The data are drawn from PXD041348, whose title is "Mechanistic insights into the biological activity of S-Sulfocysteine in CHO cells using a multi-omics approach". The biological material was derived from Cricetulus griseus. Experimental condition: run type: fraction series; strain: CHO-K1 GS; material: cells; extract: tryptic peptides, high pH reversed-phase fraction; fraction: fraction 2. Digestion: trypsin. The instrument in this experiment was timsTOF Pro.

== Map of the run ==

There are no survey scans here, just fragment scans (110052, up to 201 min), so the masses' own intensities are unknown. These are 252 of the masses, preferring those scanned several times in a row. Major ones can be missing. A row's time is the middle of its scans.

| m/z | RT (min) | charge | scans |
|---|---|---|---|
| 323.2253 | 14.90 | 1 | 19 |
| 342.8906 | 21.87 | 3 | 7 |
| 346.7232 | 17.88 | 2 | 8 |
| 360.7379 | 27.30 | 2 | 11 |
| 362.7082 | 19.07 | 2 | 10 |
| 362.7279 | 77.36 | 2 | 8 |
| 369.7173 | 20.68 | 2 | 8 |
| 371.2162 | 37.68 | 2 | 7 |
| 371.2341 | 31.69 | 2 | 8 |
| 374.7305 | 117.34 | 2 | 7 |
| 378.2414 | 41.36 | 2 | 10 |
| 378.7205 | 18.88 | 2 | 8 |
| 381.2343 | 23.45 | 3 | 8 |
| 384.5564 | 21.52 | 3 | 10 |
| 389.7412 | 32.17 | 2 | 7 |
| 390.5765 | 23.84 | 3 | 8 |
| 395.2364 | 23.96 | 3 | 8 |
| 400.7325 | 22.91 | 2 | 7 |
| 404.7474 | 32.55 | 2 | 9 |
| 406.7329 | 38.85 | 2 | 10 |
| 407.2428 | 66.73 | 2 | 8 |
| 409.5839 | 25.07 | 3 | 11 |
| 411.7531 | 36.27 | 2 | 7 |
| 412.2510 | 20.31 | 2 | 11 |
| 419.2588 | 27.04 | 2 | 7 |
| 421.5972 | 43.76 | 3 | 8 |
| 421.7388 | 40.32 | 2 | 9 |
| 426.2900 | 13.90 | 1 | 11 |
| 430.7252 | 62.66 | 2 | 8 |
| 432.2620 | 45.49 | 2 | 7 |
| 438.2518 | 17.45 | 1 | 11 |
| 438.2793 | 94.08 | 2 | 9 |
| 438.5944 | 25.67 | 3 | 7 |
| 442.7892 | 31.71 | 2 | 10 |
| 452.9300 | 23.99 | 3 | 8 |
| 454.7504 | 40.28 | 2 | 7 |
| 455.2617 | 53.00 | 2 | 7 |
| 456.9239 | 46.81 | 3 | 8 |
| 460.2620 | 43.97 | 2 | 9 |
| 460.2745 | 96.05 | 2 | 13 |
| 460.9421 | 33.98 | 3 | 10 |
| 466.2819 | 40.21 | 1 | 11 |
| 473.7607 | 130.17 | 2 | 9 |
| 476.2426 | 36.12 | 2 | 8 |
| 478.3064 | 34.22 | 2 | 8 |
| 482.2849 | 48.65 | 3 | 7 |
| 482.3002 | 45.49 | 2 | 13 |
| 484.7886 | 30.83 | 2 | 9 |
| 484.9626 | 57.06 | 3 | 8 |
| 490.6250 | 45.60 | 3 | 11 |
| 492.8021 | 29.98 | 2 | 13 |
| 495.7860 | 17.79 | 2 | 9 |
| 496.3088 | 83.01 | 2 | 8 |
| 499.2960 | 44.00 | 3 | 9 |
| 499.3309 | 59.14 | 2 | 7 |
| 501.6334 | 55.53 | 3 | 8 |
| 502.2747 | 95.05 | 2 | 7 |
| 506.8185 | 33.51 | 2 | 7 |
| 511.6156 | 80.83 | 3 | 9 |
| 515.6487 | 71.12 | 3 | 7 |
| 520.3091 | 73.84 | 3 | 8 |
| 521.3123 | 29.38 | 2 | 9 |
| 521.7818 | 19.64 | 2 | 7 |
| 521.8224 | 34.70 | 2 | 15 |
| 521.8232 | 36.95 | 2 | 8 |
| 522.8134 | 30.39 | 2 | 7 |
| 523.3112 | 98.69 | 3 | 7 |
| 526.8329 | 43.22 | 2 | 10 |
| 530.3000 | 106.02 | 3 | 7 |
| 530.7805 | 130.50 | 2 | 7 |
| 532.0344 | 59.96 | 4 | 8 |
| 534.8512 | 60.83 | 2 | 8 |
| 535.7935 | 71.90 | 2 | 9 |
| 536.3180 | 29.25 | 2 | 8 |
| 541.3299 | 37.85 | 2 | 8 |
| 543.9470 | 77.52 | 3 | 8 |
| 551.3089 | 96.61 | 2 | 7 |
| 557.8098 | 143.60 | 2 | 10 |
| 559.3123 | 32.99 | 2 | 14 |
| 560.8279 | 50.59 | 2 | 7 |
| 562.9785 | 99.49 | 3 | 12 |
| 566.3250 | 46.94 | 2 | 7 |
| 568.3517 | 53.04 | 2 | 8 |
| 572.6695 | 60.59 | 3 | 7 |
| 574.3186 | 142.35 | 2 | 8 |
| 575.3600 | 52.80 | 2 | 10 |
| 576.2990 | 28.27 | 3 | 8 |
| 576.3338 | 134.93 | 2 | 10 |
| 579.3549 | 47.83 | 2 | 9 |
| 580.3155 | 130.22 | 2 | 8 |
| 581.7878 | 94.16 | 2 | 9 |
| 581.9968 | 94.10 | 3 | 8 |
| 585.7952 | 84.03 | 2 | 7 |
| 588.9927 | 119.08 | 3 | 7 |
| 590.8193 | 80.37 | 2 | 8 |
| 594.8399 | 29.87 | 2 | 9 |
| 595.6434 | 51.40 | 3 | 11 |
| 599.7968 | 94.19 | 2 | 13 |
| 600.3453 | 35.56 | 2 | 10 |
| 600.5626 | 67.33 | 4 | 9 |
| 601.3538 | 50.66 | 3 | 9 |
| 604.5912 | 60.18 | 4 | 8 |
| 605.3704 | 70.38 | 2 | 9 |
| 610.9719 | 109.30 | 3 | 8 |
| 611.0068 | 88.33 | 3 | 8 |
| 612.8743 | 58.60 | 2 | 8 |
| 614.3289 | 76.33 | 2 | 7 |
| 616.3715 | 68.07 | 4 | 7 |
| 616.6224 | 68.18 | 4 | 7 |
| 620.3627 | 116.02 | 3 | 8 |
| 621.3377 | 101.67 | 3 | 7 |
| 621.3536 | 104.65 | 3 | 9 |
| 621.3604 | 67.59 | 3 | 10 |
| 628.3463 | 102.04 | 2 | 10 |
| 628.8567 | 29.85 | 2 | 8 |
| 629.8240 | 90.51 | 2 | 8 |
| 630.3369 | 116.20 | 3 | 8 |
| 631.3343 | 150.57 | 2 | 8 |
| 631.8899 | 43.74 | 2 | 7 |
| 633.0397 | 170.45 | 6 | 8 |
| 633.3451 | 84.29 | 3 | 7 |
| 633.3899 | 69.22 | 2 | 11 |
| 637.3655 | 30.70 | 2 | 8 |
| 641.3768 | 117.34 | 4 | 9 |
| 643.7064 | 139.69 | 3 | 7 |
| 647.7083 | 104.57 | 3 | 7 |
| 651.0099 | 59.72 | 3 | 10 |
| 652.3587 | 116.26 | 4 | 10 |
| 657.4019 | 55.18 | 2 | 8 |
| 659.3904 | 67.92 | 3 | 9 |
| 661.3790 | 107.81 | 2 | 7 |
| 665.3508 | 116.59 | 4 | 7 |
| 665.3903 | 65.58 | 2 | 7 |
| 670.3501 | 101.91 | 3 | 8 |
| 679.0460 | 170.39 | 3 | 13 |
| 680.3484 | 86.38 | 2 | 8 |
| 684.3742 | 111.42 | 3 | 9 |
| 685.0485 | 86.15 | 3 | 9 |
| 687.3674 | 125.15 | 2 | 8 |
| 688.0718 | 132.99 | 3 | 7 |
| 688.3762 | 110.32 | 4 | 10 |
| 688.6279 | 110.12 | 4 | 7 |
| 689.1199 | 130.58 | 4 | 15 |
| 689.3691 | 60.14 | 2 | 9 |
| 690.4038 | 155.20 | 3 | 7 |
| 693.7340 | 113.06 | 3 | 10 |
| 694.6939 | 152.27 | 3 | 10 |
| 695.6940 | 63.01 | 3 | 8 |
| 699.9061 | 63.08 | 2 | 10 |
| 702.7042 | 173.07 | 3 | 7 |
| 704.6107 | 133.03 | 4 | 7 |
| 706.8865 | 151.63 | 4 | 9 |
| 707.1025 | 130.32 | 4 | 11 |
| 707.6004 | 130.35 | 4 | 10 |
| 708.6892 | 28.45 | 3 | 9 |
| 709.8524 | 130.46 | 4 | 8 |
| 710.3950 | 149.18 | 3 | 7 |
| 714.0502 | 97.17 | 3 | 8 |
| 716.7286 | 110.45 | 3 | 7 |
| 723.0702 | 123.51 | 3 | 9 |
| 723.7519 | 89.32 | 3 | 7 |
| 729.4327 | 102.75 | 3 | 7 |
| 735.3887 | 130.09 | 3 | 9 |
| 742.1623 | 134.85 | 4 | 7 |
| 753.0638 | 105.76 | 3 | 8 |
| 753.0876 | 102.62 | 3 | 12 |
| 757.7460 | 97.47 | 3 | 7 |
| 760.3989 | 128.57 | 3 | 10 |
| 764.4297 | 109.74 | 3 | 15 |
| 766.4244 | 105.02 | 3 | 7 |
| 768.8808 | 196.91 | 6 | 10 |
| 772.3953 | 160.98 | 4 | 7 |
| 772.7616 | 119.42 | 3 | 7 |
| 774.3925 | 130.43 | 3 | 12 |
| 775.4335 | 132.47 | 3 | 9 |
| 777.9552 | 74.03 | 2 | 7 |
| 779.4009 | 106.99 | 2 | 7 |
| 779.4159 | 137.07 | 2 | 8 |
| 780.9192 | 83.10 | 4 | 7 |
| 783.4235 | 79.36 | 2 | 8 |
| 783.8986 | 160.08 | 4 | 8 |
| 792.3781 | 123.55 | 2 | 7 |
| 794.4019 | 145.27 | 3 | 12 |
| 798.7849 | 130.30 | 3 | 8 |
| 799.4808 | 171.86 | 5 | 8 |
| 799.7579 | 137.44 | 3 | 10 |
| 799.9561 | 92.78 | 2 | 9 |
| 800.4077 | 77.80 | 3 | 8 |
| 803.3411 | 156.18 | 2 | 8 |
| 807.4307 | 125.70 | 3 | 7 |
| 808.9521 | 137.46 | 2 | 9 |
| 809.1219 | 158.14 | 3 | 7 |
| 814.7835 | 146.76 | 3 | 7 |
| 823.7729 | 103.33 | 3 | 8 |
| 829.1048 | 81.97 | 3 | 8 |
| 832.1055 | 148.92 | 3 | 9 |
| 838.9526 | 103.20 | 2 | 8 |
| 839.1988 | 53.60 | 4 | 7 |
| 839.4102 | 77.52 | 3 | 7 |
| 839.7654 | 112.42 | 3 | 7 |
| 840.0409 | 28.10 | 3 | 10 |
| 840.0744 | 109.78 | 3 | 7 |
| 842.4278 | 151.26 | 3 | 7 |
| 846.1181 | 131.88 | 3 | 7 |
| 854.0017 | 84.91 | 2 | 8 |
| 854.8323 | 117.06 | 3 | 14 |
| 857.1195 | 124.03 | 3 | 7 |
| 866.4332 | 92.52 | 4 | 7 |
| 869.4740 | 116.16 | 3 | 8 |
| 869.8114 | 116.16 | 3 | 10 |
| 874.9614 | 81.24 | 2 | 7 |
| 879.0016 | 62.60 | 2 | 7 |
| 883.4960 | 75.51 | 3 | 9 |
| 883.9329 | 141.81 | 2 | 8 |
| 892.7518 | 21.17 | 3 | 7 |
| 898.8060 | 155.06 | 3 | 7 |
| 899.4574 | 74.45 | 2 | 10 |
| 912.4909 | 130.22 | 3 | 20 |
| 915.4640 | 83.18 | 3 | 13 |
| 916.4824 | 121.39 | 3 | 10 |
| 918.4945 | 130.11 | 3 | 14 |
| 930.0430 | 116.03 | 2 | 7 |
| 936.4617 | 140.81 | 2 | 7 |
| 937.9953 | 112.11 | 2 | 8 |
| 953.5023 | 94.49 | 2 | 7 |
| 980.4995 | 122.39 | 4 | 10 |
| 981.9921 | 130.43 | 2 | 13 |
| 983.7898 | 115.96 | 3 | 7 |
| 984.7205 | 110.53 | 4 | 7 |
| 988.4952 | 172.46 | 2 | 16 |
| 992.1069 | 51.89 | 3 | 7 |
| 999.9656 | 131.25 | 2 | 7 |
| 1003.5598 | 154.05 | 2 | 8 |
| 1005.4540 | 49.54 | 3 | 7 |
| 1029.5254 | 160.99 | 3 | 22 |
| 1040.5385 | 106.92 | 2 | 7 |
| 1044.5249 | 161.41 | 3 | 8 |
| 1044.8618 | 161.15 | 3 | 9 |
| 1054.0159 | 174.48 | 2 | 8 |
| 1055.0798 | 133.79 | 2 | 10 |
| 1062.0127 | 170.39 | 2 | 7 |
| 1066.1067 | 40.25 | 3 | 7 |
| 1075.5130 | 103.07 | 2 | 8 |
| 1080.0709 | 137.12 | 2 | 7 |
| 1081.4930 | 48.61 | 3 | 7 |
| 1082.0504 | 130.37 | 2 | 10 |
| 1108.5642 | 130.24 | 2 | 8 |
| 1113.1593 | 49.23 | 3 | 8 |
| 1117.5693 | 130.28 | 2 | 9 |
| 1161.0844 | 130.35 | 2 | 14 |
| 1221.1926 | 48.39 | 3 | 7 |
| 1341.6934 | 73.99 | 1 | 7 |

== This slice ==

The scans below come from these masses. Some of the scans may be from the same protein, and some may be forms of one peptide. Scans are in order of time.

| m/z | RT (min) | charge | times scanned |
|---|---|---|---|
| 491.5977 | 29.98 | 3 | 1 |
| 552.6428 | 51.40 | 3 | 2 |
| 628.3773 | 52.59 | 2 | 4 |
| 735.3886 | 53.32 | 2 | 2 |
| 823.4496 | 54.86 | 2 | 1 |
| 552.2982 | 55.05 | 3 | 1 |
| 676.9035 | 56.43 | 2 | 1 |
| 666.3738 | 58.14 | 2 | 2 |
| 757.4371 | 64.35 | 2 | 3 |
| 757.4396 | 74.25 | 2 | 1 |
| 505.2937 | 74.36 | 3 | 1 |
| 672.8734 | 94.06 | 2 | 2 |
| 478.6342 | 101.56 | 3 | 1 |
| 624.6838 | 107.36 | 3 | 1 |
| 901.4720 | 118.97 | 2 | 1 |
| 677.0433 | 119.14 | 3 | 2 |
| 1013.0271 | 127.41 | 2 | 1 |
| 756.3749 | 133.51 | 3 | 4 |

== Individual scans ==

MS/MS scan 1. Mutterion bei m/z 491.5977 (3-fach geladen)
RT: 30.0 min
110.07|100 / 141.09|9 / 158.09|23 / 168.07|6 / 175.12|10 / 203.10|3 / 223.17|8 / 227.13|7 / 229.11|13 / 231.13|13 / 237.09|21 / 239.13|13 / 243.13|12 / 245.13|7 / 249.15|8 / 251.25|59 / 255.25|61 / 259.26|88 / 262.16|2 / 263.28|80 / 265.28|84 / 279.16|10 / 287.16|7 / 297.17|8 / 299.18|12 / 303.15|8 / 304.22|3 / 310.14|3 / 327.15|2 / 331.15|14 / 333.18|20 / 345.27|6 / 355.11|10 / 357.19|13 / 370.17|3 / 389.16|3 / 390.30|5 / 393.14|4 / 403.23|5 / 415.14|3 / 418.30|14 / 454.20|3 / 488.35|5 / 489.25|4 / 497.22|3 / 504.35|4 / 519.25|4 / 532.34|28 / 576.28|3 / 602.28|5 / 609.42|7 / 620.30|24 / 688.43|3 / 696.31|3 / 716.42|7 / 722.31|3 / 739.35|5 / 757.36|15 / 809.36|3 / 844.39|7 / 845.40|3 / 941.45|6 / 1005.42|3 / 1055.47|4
Annotated peaks:
imm H 110.07
b2 532.34
y5 620.30
y1-NH3 158.09
y6 757.36
b1 418.30
y1 175.12
b4 716.42
y7 844.39
y8 941.45
y6-H2O 739.35
y5-H2O 602.28
a1 390.30
y4 519.25
y9 1055.47
a2 504.35
a4 688.43
y6-H2O(2+) 370.17
internal SHTQ 454.20
Top hit: [+304.2071]-INPSHTQESR
Match confidence: 99%
Close rivals: nothing close
Source protein: Interleukin-6 receptor subunit beta (Il6st, G3HHX0)

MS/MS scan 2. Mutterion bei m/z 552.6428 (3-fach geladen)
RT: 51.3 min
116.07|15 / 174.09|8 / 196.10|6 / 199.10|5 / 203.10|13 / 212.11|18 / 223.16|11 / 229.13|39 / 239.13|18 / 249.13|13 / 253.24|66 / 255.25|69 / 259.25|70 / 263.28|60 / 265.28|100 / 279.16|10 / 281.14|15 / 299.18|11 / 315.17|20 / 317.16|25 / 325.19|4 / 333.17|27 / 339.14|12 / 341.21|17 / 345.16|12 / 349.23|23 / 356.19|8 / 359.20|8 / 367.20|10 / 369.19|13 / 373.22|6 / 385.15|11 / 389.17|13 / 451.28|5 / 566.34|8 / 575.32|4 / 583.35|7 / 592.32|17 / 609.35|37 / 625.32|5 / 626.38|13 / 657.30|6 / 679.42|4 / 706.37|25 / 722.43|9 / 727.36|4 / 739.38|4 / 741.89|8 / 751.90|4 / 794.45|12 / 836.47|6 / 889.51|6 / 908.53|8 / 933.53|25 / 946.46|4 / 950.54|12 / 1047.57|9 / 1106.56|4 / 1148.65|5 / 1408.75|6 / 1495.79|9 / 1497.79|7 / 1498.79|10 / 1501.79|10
Annotated peaks:
y5-NH3 609.35
y8-NH3 933.53
b4 706.37
b3 592.32
y5 626.38
y8 950.54
y9-NH3 1047.57
y6-NH3 722.43
y3-NH3 356.19
y3 373.22
y7-NH3 836.47
Top hit: [+304.2071]-GETNPNIPRPTR
Match confidence: 90%
Close rivals: nothing close
Source protein: Carnitine O-palmitoyltransferase 1, liver isoform (Cpt1a, A0A8C2QKQ4)

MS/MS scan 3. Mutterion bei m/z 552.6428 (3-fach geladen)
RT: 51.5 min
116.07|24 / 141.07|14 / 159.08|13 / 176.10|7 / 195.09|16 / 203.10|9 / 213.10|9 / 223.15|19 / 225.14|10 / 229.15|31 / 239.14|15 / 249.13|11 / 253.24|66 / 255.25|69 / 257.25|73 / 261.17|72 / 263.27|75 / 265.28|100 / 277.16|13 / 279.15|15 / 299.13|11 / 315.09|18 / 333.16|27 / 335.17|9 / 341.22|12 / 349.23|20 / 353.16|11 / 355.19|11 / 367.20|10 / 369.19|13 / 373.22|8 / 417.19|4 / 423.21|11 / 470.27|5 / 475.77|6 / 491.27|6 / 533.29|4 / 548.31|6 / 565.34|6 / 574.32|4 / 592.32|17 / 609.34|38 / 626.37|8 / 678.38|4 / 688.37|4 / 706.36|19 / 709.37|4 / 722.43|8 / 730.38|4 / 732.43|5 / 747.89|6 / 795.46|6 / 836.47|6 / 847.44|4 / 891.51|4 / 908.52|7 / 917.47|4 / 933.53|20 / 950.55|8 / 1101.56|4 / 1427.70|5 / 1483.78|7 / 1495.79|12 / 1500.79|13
Same precursor as scan 2 and at about the same time. Recurring here: scan 2's b3, b4, y3, y5 and y8.
Annotated peaks:
y5-NH3 609.34
y8-NH3 933.53
b4 706.36
b3 592.32
y5 626.37
y3 373.22
y8 950.55
y6-NH3 722.43
y8(2+) 475.77
y7-NH3 836.47
b2 491.27
b3-H2O 574.32
b6 917.47
Top hit: [+304.2071]-GETNPNIPRPTR
Match confidence: 90%
Close rivals: nothing close
Source protein: Carnitine O-palmitoyltransferase 1, liver isoform (Cpt1a, A0A8C2QKQ4)

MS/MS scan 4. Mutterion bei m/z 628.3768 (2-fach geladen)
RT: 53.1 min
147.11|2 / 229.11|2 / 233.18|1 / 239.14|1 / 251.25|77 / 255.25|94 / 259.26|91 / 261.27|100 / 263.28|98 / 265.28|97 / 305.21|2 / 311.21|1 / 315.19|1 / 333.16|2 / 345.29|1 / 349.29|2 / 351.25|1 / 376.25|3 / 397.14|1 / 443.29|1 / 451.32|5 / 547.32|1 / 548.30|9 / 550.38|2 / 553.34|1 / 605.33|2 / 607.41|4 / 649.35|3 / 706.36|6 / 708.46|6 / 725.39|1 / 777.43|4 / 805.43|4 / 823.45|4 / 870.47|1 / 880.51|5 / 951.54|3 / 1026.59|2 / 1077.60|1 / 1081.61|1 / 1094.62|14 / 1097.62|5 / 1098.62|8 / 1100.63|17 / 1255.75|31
Annotated peaks:
parent 1255.75
b3 548.30
b5 706.36
y4 708.46
y6 880.51
y1 451.32
b6 805.43
y3 607.41
b4 649.35
b1 376.25
whole tag 305.21
Top hit: [+304.2071]-AGDTGVK[+304.2071]
Match confidence: 90%
Close rivals: nothing close
Source protein: Huntingtin-interacting protein 1 (I79_007259, G3HA18)

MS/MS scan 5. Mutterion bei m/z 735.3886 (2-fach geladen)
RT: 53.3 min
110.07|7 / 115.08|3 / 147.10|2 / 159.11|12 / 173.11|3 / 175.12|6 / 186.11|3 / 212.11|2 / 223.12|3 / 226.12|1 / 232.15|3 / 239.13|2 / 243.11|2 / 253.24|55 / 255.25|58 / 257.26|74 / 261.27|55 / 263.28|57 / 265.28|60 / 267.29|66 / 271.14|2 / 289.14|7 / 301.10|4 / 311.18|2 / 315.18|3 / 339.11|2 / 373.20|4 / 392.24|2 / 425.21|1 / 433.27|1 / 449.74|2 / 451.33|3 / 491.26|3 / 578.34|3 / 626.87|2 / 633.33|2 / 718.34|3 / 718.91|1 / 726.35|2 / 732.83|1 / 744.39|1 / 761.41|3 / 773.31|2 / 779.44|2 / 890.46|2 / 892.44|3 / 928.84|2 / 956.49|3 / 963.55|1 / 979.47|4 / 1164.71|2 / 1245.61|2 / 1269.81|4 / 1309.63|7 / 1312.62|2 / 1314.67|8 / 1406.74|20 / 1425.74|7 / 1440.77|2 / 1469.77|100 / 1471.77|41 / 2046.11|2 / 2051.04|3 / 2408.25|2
Annotated peaks:
y1 175.12
y9 979.47
y8 892.44
b3 578.34
b1 392.24
Top hit: [+304.2071]-SVSVTTAGQC[+57.0215]R
Match confidence: 90%
Close rivals: nothing close
Source protein: Huntingtin-interacting protein 1 (I79_007259, G3HA18)

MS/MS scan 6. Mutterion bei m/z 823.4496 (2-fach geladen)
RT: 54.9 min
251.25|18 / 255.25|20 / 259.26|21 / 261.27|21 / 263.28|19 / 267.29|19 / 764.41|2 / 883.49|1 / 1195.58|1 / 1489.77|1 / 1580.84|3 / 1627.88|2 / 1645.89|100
Annotated peaks:
parent 1645.89
b5 764.41
b9 1195.58
Top hit: [+304.2071]-GSSIDSSEQK[+304.2071]
Match confidence: 60%
Close rivals: other, probability 40%
Source protein: Rho GTPase-activating protein 12 (Arhgap12, A0A8C2N8A2), if the peptide is right

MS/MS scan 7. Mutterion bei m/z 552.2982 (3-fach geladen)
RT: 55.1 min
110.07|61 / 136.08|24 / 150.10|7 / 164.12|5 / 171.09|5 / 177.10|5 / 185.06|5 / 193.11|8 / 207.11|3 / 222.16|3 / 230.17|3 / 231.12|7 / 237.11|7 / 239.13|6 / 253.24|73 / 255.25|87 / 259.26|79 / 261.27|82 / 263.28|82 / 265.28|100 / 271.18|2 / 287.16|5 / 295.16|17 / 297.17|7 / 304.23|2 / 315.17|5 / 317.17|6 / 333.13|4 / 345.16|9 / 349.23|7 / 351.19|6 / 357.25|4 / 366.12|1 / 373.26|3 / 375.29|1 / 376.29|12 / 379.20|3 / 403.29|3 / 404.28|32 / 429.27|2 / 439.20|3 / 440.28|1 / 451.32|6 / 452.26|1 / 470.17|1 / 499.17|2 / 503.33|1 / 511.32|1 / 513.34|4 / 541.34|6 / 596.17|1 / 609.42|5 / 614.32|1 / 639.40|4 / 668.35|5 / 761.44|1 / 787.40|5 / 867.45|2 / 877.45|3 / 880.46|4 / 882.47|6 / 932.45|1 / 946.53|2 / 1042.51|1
Annotated peaks:
imm H 110.07
b1 404.28
a1 376.29
b2 541.34
y1 451.32
y3 639.40
a2 513.34
Top hit: [+304.2071]-VHMDDNSTK[+304.2071]
Match confidence: 40%
Close rivals: other, probability 60%
Source protein: Amyloid beta A4 precursor protein-binding family B member 1-interacting protein (Apbb1ip, A0A9J7FN53), if the peptide is right

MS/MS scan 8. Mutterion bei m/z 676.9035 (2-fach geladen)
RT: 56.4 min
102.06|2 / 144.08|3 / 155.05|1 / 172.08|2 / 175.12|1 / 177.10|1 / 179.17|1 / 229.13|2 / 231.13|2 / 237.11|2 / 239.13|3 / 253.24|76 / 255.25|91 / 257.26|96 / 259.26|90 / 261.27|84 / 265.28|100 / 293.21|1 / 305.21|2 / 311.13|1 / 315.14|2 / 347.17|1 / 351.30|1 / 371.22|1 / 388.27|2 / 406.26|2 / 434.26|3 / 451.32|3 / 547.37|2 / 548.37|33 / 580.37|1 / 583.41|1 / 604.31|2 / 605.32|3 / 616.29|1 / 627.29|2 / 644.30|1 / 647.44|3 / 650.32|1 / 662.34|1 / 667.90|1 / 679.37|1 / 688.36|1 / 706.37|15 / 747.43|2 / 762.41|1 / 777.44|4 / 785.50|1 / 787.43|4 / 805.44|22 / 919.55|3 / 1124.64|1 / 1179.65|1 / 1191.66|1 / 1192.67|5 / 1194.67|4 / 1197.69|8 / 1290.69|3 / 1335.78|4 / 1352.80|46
Annotated peaks:
parent 1352.80
y2 548.37
b5 805.44
b4 706.37
b5-H2O 787.43
a5 777.44
y6 919.55
y3 647.44
b1 434.26
y1 451.32
b3 605.32
a1 406.26
whole tag 305.21
imm E 102.06
b4-H2O 688.36
parent-H2O(2+) 667.90
Top hit: [+304.2071]-ENGTVPK[+304.2071]
Match confidence: 90%
Close rivals: nothing close
Source protein: Rho GTPase-activating protein 12 (Arhgap12, A0A8C2N8A2)

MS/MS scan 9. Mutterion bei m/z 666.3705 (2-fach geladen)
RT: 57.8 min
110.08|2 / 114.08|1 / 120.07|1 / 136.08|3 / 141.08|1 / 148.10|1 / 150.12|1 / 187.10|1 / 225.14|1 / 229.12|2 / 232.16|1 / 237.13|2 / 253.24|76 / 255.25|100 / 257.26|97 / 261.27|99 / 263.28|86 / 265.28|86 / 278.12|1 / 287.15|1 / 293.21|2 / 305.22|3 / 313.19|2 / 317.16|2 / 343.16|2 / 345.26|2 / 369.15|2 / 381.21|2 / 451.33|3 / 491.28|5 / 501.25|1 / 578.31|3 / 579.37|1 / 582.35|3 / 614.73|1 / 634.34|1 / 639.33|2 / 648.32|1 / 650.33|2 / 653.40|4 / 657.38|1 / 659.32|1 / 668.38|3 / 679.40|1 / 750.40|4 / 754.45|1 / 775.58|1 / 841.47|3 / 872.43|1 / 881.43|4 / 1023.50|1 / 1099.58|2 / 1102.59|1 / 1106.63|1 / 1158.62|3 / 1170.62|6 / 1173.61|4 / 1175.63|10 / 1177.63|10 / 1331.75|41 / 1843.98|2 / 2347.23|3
Annotated peaks:
parent 1331.75
b2 491.28
b5 750.40
b6 881.43
y3 653.40
y5 841.47
y1 451.33
y2 582.35
b3 578.31
parent-H2O(2+) 657.38
y4 754.45
Top hit: [+304.2071]-ADSTAMK[+304.2071]
Match confidence: 90%
Close rivals: nothing close
Source protein: Huntingtin-interacting protein 1 (I79_007259, G3HA18)

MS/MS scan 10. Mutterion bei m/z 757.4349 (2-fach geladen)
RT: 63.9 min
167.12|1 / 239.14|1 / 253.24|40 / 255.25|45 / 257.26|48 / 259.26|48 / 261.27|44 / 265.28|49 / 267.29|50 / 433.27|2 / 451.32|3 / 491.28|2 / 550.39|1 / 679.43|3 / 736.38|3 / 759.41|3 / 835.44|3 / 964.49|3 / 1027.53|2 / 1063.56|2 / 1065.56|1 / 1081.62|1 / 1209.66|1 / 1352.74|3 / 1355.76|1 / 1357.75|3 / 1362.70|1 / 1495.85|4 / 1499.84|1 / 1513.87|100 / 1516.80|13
Annotated peaks:
parent 1513.87
b5 835.44
y3 679.43
y1 451.32
b7 1063.56
b1 433.27
Top hit: [+304.2071]-QSLDSVEK[+304.2071]
Match confidence: 80%
Close rivals: [+304.2071]-QSLDSEVK[+304.2071], probability 5%
The order of two neighbouring residues is in doubt.
Source protein: Carnitine O-palmitoyltransferase 1, liver isoform (Cpt1a, A0A8C2QKQ4), if the peptide is right

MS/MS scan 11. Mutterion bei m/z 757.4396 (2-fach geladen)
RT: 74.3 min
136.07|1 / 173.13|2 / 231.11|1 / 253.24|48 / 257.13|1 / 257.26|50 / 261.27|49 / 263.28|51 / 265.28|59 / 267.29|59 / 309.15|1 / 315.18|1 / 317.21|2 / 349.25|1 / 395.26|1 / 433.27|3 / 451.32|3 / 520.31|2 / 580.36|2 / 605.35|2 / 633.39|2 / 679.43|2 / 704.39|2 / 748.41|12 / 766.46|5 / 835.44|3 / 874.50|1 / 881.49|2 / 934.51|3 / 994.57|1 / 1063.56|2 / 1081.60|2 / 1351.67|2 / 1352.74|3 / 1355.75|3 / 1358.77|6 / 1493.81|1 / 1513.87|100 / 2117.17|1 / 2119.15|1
Annotated peaks:
parent 1513.87
b4 748.41
y4 766.46
b5 835.44
b6 934.51
y1 451.32
b1 433.27
b7 1063.56
y5 881.49
y2 580.36
y3 679.43
b2 520.31
b3 633.39
y7 1081.60
y6 994.57
Top hit: [+304.2071]-QSLDSVEK[+304.2071]
Match confidence: 90%
Close rivals: nothing close
Source protein: Carnitine O-palmitoyltransferase 1, liver isoform (Cpt1a, A0A8C2QKQ4)

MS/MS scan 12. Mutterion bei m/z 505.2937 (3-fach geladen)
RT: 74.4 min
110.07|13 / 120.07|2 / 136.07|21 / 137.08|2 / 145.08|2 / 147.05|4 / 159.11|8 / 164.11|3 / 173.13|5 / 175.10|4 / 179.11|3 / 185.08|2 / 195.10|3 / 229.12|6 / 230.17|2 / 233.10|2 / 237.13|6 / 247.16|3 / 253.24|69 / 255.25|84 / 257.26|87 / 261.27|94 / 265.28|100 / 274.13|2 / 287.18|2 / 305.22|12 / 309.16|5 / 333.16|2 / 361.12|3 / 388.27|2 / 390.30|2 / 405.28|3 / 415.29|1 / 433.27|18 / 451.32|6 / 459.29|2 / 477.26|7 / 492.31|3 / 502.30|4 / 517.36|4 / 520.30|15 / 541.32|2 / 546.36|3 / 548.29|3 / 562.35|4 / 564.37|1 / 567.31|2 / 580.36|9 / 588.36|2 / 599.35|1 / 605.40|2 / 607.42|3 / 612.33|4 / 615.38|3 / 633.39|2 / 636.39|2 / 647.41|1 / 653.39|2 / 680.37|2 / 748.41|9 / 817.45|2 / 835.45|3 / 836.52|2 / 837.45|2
The same neutral mass as scan 11, in a different charge state and at about the same time. The peaks in common include scan 11's b1, b2, b3, b4, b5, y1 and y2.
Annotated peaks:
b1 433.27
b2 520.30
b4 748.41
y2 580.36
y1 451.32
b2-H2O 502.30
y2-H2O 562.35
a2 492.31
b3-H2O 615.38
a1 405.28
b5 835.45
a3 605.40
b5-H2O 817.45
b3 633.39
Top hit: [+304.2071]-QSLDSVEK[+304.2071]
Match confidence: 90%
Close rivals: nothing close
Source protein: Carnitine O-palmitoyltransferase 1, liver isoform (Cpt1a, A0A8C2QKQ4)

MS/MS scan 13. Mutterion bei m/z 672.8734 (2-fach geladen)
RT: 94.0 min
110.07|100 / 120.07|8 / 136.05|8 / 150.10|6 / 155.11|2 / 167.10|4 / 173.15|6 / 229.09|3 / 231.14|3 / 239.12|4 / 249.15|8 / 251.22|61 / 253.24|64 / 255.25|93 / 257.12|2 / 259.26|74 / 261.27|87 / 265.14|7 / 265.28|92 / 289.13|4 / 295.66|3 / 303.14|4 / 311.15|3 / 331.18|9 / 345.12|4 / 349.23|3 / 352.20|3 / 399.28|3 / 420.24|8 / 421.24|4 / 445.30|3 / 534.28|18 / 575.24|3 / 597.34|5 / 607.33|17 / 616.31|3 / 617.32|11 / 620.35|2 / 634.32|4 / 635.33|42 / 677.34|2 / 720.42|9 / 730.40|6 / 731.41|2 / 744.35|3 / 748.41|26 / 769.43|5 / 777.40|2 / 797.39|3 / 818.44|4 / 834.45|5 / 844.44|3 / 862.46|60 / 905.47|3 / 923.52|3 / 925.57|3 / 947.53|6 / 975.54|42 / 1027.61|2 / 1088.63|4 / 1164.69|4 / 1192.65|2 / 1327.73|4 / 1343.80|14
Annotated peaks:
imm H 110.07
b5 862.46
b3 635.33
b6 975.54
b4 748.41
b2 534.28
a3 607.33
b3-H2O 617.32
a4 720.42
b1 420.24
b4-H2O 730.40
y5 597.34
b7 1088.63
y3-H2O 352.20
b5-H2O 844.44
y2 257.12
Top hit: [+304.2071]-DNTINLIHT
Match confidence: 99%
Close rivals: nothing close
Source protein: Arp2/3 complex 34 kDa subunit (Arpc2, A0A8C2MSM0)

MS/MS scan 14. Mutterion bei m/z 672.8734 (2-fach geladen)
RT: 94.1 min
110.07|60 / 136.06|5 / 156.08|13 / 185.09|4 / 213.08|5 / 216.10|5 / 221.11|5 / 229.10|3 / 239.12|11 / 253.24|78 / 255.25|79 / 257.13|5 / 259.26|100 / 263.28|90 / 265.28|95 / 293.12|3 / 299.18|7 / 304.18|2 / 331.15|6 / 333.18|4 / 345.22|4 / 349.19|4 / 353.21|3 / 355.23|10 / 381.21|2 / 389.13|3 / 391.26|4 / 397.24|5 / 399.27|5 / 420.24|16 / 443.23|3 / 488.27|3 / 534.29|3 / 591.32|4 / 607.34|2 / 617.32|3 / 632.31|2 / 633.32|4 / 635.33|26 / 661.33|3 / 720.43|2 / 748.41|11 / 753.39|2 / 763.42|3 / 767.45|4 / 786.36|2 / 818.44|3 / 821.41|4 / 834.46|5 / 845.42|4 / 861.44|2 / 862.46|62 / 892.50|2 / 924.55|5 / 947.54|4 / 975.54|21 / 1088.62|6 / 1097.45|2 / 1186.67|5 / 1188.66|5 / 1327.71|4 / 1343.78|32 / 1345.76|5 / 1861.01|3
The same precursor as scan 13 and at about the same time. Shared peaks include that scan's b1, b2, b3, b4, b5, b6, b7 and y2.
Annotated peaks:
b5 862.46
imm H 110.07
b3 635.33
b6 975.54
b1 420.24
b4 748.41
y2-H2O 239.12
b7 1088.62
y7-H2O(2+) 397.24
a5 834.46
y2 257.13
b5-NH3 845.42
b2 534.29
b3-H2O 617.32
a3 607.34
Top hit: [+304.2071]-DNTINLIHT
Match confidence: 99%
Close rivals: nothing close
Source protein: Arp2/3 complex 34 kDa subunit (Arpc2, A0A8C2MSM0)

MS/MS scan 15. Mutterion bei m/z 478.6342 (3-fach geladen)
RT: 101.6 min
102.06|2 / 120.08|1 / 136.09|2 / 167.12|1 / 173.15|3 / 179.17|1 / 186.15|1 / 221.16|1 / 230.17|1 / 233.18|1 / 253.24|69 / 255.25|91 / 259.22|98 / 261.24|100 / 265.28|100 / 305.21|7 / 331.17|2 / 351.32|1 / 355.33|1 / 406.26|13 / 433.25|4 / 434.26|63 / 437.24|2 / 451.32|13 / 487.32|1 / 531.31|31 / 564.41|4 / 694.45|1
Annotated peaks:
b1 434.26
b2 531.31
y1 451.32
a1 406.26
whole tag 305.21
y2 564.41
imm E 102.06
internal PPLE 437.24
Top hit: [+304.2071]-EPPLELK[+304.2071]
Match confidence: 98%
Close rivals: nothing close
Source protein: Arp2/3 complex 34 kDa subunit (Arpc2, A0A8C2MSM0)

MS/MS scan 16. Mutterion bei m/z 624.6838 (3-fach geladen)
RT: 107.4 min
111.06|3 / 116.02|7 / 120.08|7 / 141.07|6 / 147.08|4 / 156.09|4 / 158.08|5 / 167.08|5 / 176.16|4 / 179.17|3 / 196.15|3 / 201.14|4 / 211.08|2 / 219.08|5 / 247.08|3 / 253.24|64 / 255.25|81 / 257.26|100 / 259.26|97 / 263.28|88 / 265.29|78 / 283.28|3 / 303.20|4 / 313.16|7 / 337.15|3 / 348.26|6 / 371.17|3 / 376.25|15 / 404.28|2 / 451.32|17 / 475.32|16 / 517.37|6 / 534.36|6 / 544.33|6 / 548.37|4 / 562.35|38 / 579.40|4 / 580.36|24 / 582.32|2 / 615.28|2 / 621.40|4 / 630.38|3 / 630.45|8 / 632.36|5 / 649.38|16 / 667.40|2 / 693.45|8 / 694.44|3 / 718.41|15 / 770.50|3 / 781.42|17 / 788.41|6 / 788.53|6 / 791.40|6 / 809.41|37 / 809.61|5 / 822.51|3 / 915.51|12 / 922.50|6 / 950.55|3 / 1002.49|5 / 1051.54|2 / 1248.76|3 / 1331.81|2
Annotated peaks:
b3 562.35
b5 809.41
y2 580.36
a5 781.42
y1 451.32
b4 649.38
b2 475.32
b1 376.25
y3 693.45
b3-H2O 544.33
b6 922.50
a3 534.36
a1 348.26
b5-H2O 791.40
y5 950.55
b7 1051.54
Top hit: [+304.2071]-AVSSC[+57.0215]LEQLEK[+304.2071]
Match confidence: 99%
Close rivals: nothing close
Source protein: Huntingtin-interacting protein 1 (I79_007259, G3HA18)

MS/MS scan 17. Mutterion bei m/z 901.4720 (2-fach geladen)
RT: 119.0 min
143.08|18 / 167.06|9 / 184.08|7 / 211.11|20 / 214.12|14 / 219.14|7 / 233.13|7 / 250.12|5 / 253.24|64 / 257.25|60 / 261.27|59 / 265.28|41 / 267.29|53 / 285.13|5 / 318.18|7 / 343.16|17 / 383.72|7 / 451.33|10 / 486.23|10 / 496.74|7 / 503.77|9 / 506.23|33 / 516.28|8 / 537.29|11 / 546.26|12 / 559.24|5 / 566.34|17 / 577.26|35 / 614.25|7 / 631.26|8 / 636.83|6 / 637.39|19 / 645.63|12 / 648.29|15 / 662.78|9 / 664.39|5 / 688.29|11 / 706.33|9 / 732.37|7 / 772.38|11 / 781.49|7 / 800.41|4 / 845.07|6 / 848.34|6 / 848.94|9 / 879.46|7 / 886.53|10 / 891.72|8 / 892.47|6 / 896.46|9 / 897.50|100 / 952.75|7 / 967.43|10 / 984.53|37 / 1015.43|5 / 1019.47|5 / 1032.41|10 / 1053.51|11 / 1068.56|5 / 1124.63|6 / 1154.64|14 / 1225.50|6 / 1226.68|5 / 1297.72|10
Annotated peaks:
y5 897.50
y6 984.53
b5 577.26
b4 506.23
b2-H2O 211.11
y3 637.39
y2 566.34
b3 343.16
b6 648.29
y8 1154.64
b7-NH3 688.29
b6-NH3 631.26
parent-H2O(2+) 892.47
b5-H2O 559.24
Top hit: [+42.0106]-SVNYAAGLSPYADK[+304.2071]
Match confidence: 99%
Close rivals: nothing close
Source protein: NAD-dependent protein deacylase sirtuin-6 (Sirt6, A0A9J7G2W2)

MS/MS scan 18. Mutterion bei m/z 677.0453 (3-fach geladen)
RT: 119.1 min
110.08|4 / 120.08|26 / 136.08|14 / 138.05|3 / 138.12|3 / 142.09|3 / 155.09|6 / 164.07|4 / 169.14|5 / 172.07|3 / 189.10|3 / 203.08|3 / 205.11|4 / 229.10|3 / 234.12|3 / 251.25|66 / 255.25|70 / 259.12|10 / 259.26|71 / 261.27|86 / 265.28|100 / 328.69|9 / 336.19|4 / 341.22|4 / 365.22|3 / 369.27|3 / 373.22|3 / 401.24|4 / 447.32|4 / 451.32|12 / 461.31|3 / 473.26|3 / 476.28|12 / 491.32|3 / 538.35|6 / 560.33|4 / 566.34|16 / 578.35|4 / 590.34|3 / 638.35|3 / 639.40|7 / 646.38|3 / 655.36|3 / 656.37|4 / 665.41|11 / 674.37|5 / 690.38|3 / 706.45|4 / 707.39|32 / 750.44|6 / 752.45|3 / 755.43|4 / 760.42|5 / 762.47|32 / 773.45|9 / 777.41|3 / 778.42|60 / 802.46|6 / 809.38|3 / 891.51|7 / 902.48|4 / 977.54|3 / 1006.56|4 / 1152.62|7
Annotated peaks:
b5 778.42
y4 762.47
b4 707.39
imm F 120.08
y2 566.34
y1 451.32
y3 665.41
b6 891.51
b8 1152.62
b5-H2O 760.42
b3 578.35
y6-H2O 1006.56
y4-NH3(2+) 373.22
b2 491.32
Top hit: [+304.2071]-VSSEAINFDPVDK[+304.2071]
Match confidence: 99%
Close rivals: nothing close
Source protein: Interleukin-6 receptor subunit beta (Il6st, G3HHX0)
Another precursor seems to contribute: [+304.2071]-GNPTVEVDLYTSK[+304.2071] [z=3] - b2 476.28, y2 538.35, y3 639.40, b4 674.37, y4 802.46, b6 902.48

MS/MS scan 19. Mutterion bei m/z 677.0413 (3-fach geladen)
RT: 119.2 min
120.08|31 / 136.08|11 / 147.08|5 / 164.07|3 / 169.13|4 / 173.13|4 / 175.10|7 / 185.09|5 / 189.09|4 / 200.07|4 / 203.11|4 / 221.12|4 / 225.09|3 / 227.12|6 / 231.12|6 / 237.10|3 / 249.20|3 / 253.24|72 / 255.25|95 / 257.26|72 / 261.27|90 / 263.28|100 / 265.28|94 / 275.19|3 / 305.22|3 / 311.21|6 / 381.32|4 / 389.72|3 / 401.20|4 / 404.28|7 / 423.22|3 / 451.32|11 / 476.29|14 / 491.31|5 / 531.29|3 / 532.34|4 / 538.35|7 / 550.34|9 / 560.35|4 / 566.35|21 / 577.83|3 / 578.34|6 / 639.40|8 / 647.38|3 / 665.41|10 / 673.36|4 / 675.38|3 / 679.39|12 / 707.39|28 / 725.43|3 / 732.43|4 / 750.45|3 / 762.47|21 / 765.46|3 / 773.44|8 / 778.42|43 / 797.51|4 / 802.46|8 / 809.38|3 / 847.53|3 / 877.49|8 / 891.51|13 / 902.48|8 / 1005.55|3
The same precursor as scan 18 and at about the same time. Shared peaks include scan 18's b3, b4, b5, b6, y1, y2, y3 and y4.
Annotated peaks:
b5 778.42
imm F 120.08
b4 707.39
y2 566.35
y4 762.47
b6 891.51
a4 679.39
y1 451.32
y3 665.41
a3 550.34
y5 877.49
b1 404.28
b3 578.34
b2 491.31
b3-H2O 560.35
whole tag 305.22
b7 1005.55
Top hit: [+304.2071]-VSSEAINFDPVDK[+304.2071]
Match confidence: 99%
Close rivals: nothing close
Source protein: Interleukin-6 receptor subunit beta (Il6st, G3HHX0)

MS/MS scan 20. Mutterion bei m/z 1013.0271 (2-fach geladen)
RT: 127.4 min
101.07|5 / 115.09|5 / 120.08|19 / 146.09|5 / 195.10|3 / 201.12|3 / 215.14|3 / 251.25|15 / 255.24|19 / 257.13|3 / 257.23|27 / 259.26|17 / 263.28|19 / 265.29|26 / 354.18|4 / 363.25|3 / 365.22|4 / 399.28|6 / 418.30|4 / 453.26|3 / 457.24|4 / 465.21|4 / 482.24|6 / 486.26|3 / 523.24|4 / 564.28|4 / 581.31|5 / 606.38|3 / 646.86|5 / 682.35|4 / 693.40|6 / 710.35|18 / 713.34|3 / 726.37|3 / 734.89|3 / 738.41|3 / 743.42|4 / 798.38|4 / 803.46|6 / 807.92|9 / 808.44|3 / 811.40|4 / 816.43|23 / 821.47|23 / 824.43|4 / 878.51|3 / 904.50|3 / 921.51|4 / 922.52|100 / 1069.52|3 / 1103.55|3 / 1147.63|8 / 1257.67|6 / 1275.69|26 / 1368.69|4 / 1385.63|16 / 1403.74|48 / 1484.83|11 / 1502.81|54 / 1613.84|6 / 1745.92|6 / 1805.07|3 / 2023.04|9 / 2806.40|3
Annotated peaks:
b6 922.52
b11 1502.81
b10 1403.74
b9 1275.69
b5 821.47
imm F 120.08
internal PQQQVE 710.35
b8 1147.63
b12-H2O 1613.84
b5-H2O 803.46
b9-H2O 1257.67
b4 693.40
imm Q 101.07
internal PQQQV 581.31
internal PQQ 354.18
b1 418.30
y4 523.24
b3 606.38
b6-H2O 904.50
internal QQ 257.13
y9 1103.55
Top hit: [+304.2071]-LSTSQTPQQQVELFD
Match confidence: 99%
Close rivals: nothing close
Source protein: Carnitine O-palmitoyltransferase 1, liver isoform (Cpt1a, A0A8C2QKQ4)

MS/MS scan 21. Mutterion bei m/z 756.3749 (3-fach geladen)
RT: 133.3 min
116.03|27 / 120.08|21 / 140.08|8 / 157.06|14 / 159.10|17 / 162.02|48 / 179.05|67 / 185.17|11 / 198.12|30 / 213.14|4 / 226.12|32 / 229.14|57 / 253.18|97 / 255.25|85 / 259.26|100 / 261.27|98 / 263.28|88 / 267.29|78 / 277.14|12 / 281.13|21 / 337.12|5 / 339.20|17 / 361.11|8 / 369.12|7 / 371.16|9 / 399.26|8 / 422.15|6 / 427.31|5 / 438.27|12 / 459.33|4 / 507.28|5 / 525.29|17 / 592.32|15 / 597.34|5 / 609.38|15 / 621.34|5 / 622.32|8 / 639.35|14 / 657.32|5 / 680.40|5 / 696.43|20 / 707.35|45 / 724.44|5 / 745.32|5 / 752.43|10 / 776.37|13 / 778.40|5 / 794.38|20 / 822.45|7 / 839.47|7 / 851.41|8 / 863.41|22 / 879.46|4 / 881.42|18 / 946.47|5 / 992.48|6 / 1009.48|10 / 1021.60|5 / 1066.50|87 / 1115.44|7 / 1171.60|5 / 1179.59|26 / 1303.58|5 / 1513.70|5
Annotated peaks: -
Top hit: unknown

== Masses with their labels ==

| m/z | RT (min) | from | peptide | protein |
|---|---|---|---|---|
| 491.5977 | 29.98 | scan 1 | [+304.2071]-INPSHTQESR | Il6st |
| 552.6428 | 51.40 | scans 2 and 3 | [+304.2071]-GETNPNIPRPTR | Cpt1a |
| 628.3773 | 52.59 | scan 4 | [+304.2071]-AGDTGVK[+304.2071] | Huntingtin-interacting protein 1 (G3HA18) |
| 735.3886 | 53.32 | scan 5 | [+304.2071]-SVSVTTAGQC[+57.0215]R | Huntingtin-interacting protein 1 (G3HA18) |
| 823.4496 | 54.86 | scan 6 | [+304.2071]-GSSIDSSEQK[+304.2071] (uncertain) | Arhgap12, if the peptide is right |
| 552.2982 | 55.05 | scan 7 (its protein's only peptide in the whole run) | [+304.2071]-VHMDDNSTK[+304.2071] (only a guess) | Apbb1ip, if the peptide is right (rests on one peptide) |
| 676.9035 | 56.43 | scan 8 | [+304.2071]-ENGTVPK[+304.2071] | Arhgap12 |
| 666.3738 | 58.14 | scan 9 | [+304.2071]-ADSTAMK[+304.2071] | Huntingtin-interacting protein 1 (G3HA18) |
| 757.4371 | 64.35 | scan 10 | [+304.2071]-QSLDSVEK[+304.2071] (uncertain) | Cpt1a, if the peptide is right |
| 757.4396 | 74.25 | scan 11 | [+304.2071]-QSLDSVEK[+304.2071] | Cpt1a |
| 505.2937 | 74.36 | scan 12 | [+304.2071]-QSLDSVEK[+304.2071] | Cpt1a |
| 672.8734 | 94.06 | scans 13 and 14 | [+304.2071]-DNTINLIHT | Arpc2 |
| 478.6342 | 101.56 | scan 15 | [+304.2071]-EPPLELK[+304.2071] | Arpc2 |
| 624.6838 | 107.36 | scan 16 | [+304.2071]-AVSSC[+57.0215]LEQLEK[+304.2071] | Huntingtin-interacting protein 1 (G3HA18) |
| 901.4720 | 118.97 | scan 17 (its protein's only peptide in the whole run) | [+42.0106]-SVNYAAGLSPYADK[+304.2071] | Sirt6 (rests on one peptide) |
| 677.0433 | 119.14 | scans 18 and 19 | [+304.2071]-VSSEAINFDPVDK[+304.2071] | Il6st |
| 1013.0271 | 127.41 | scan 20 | [+304.2071]-LSTSQTPQQQVELFD | Cpt1a |
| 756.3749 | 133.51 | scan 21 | unassigned | - |

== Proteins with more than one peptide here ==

- Scans 1, 18 and 19: 2 peptides of Interleukin-6 receptor subunit beta (Il6st, G3HHX0). These scans cover residues 205-217 and 331-340 of its 914 residues.
- Scans 2, 3, 11, 12 and 20: 3 peptides of Carnitine O-palmitoyltransferase 1, liver isoform (Cpt1a, A0A8C2QKQ4). These scans cover residues 406-413, 506-517 and 684-698 of its 773 residues. Scan 10 may belong here too.
- Scans 4, 5, 9 and 16: 4 peptides of Huntingtin-interacting protein 1 (I79_007259, G3HA18). These scans cover residues 255-265, 714-724, 799-805 and 861-867 of its 2050 residues.
- Scans 13, 14 and 15: 2 peptides of Arp2/3 complex 34 kDa subunit (Arpc2, A0A8C2MSM0). These scans cover residues 204-210 and 238-246 of its 302 residues.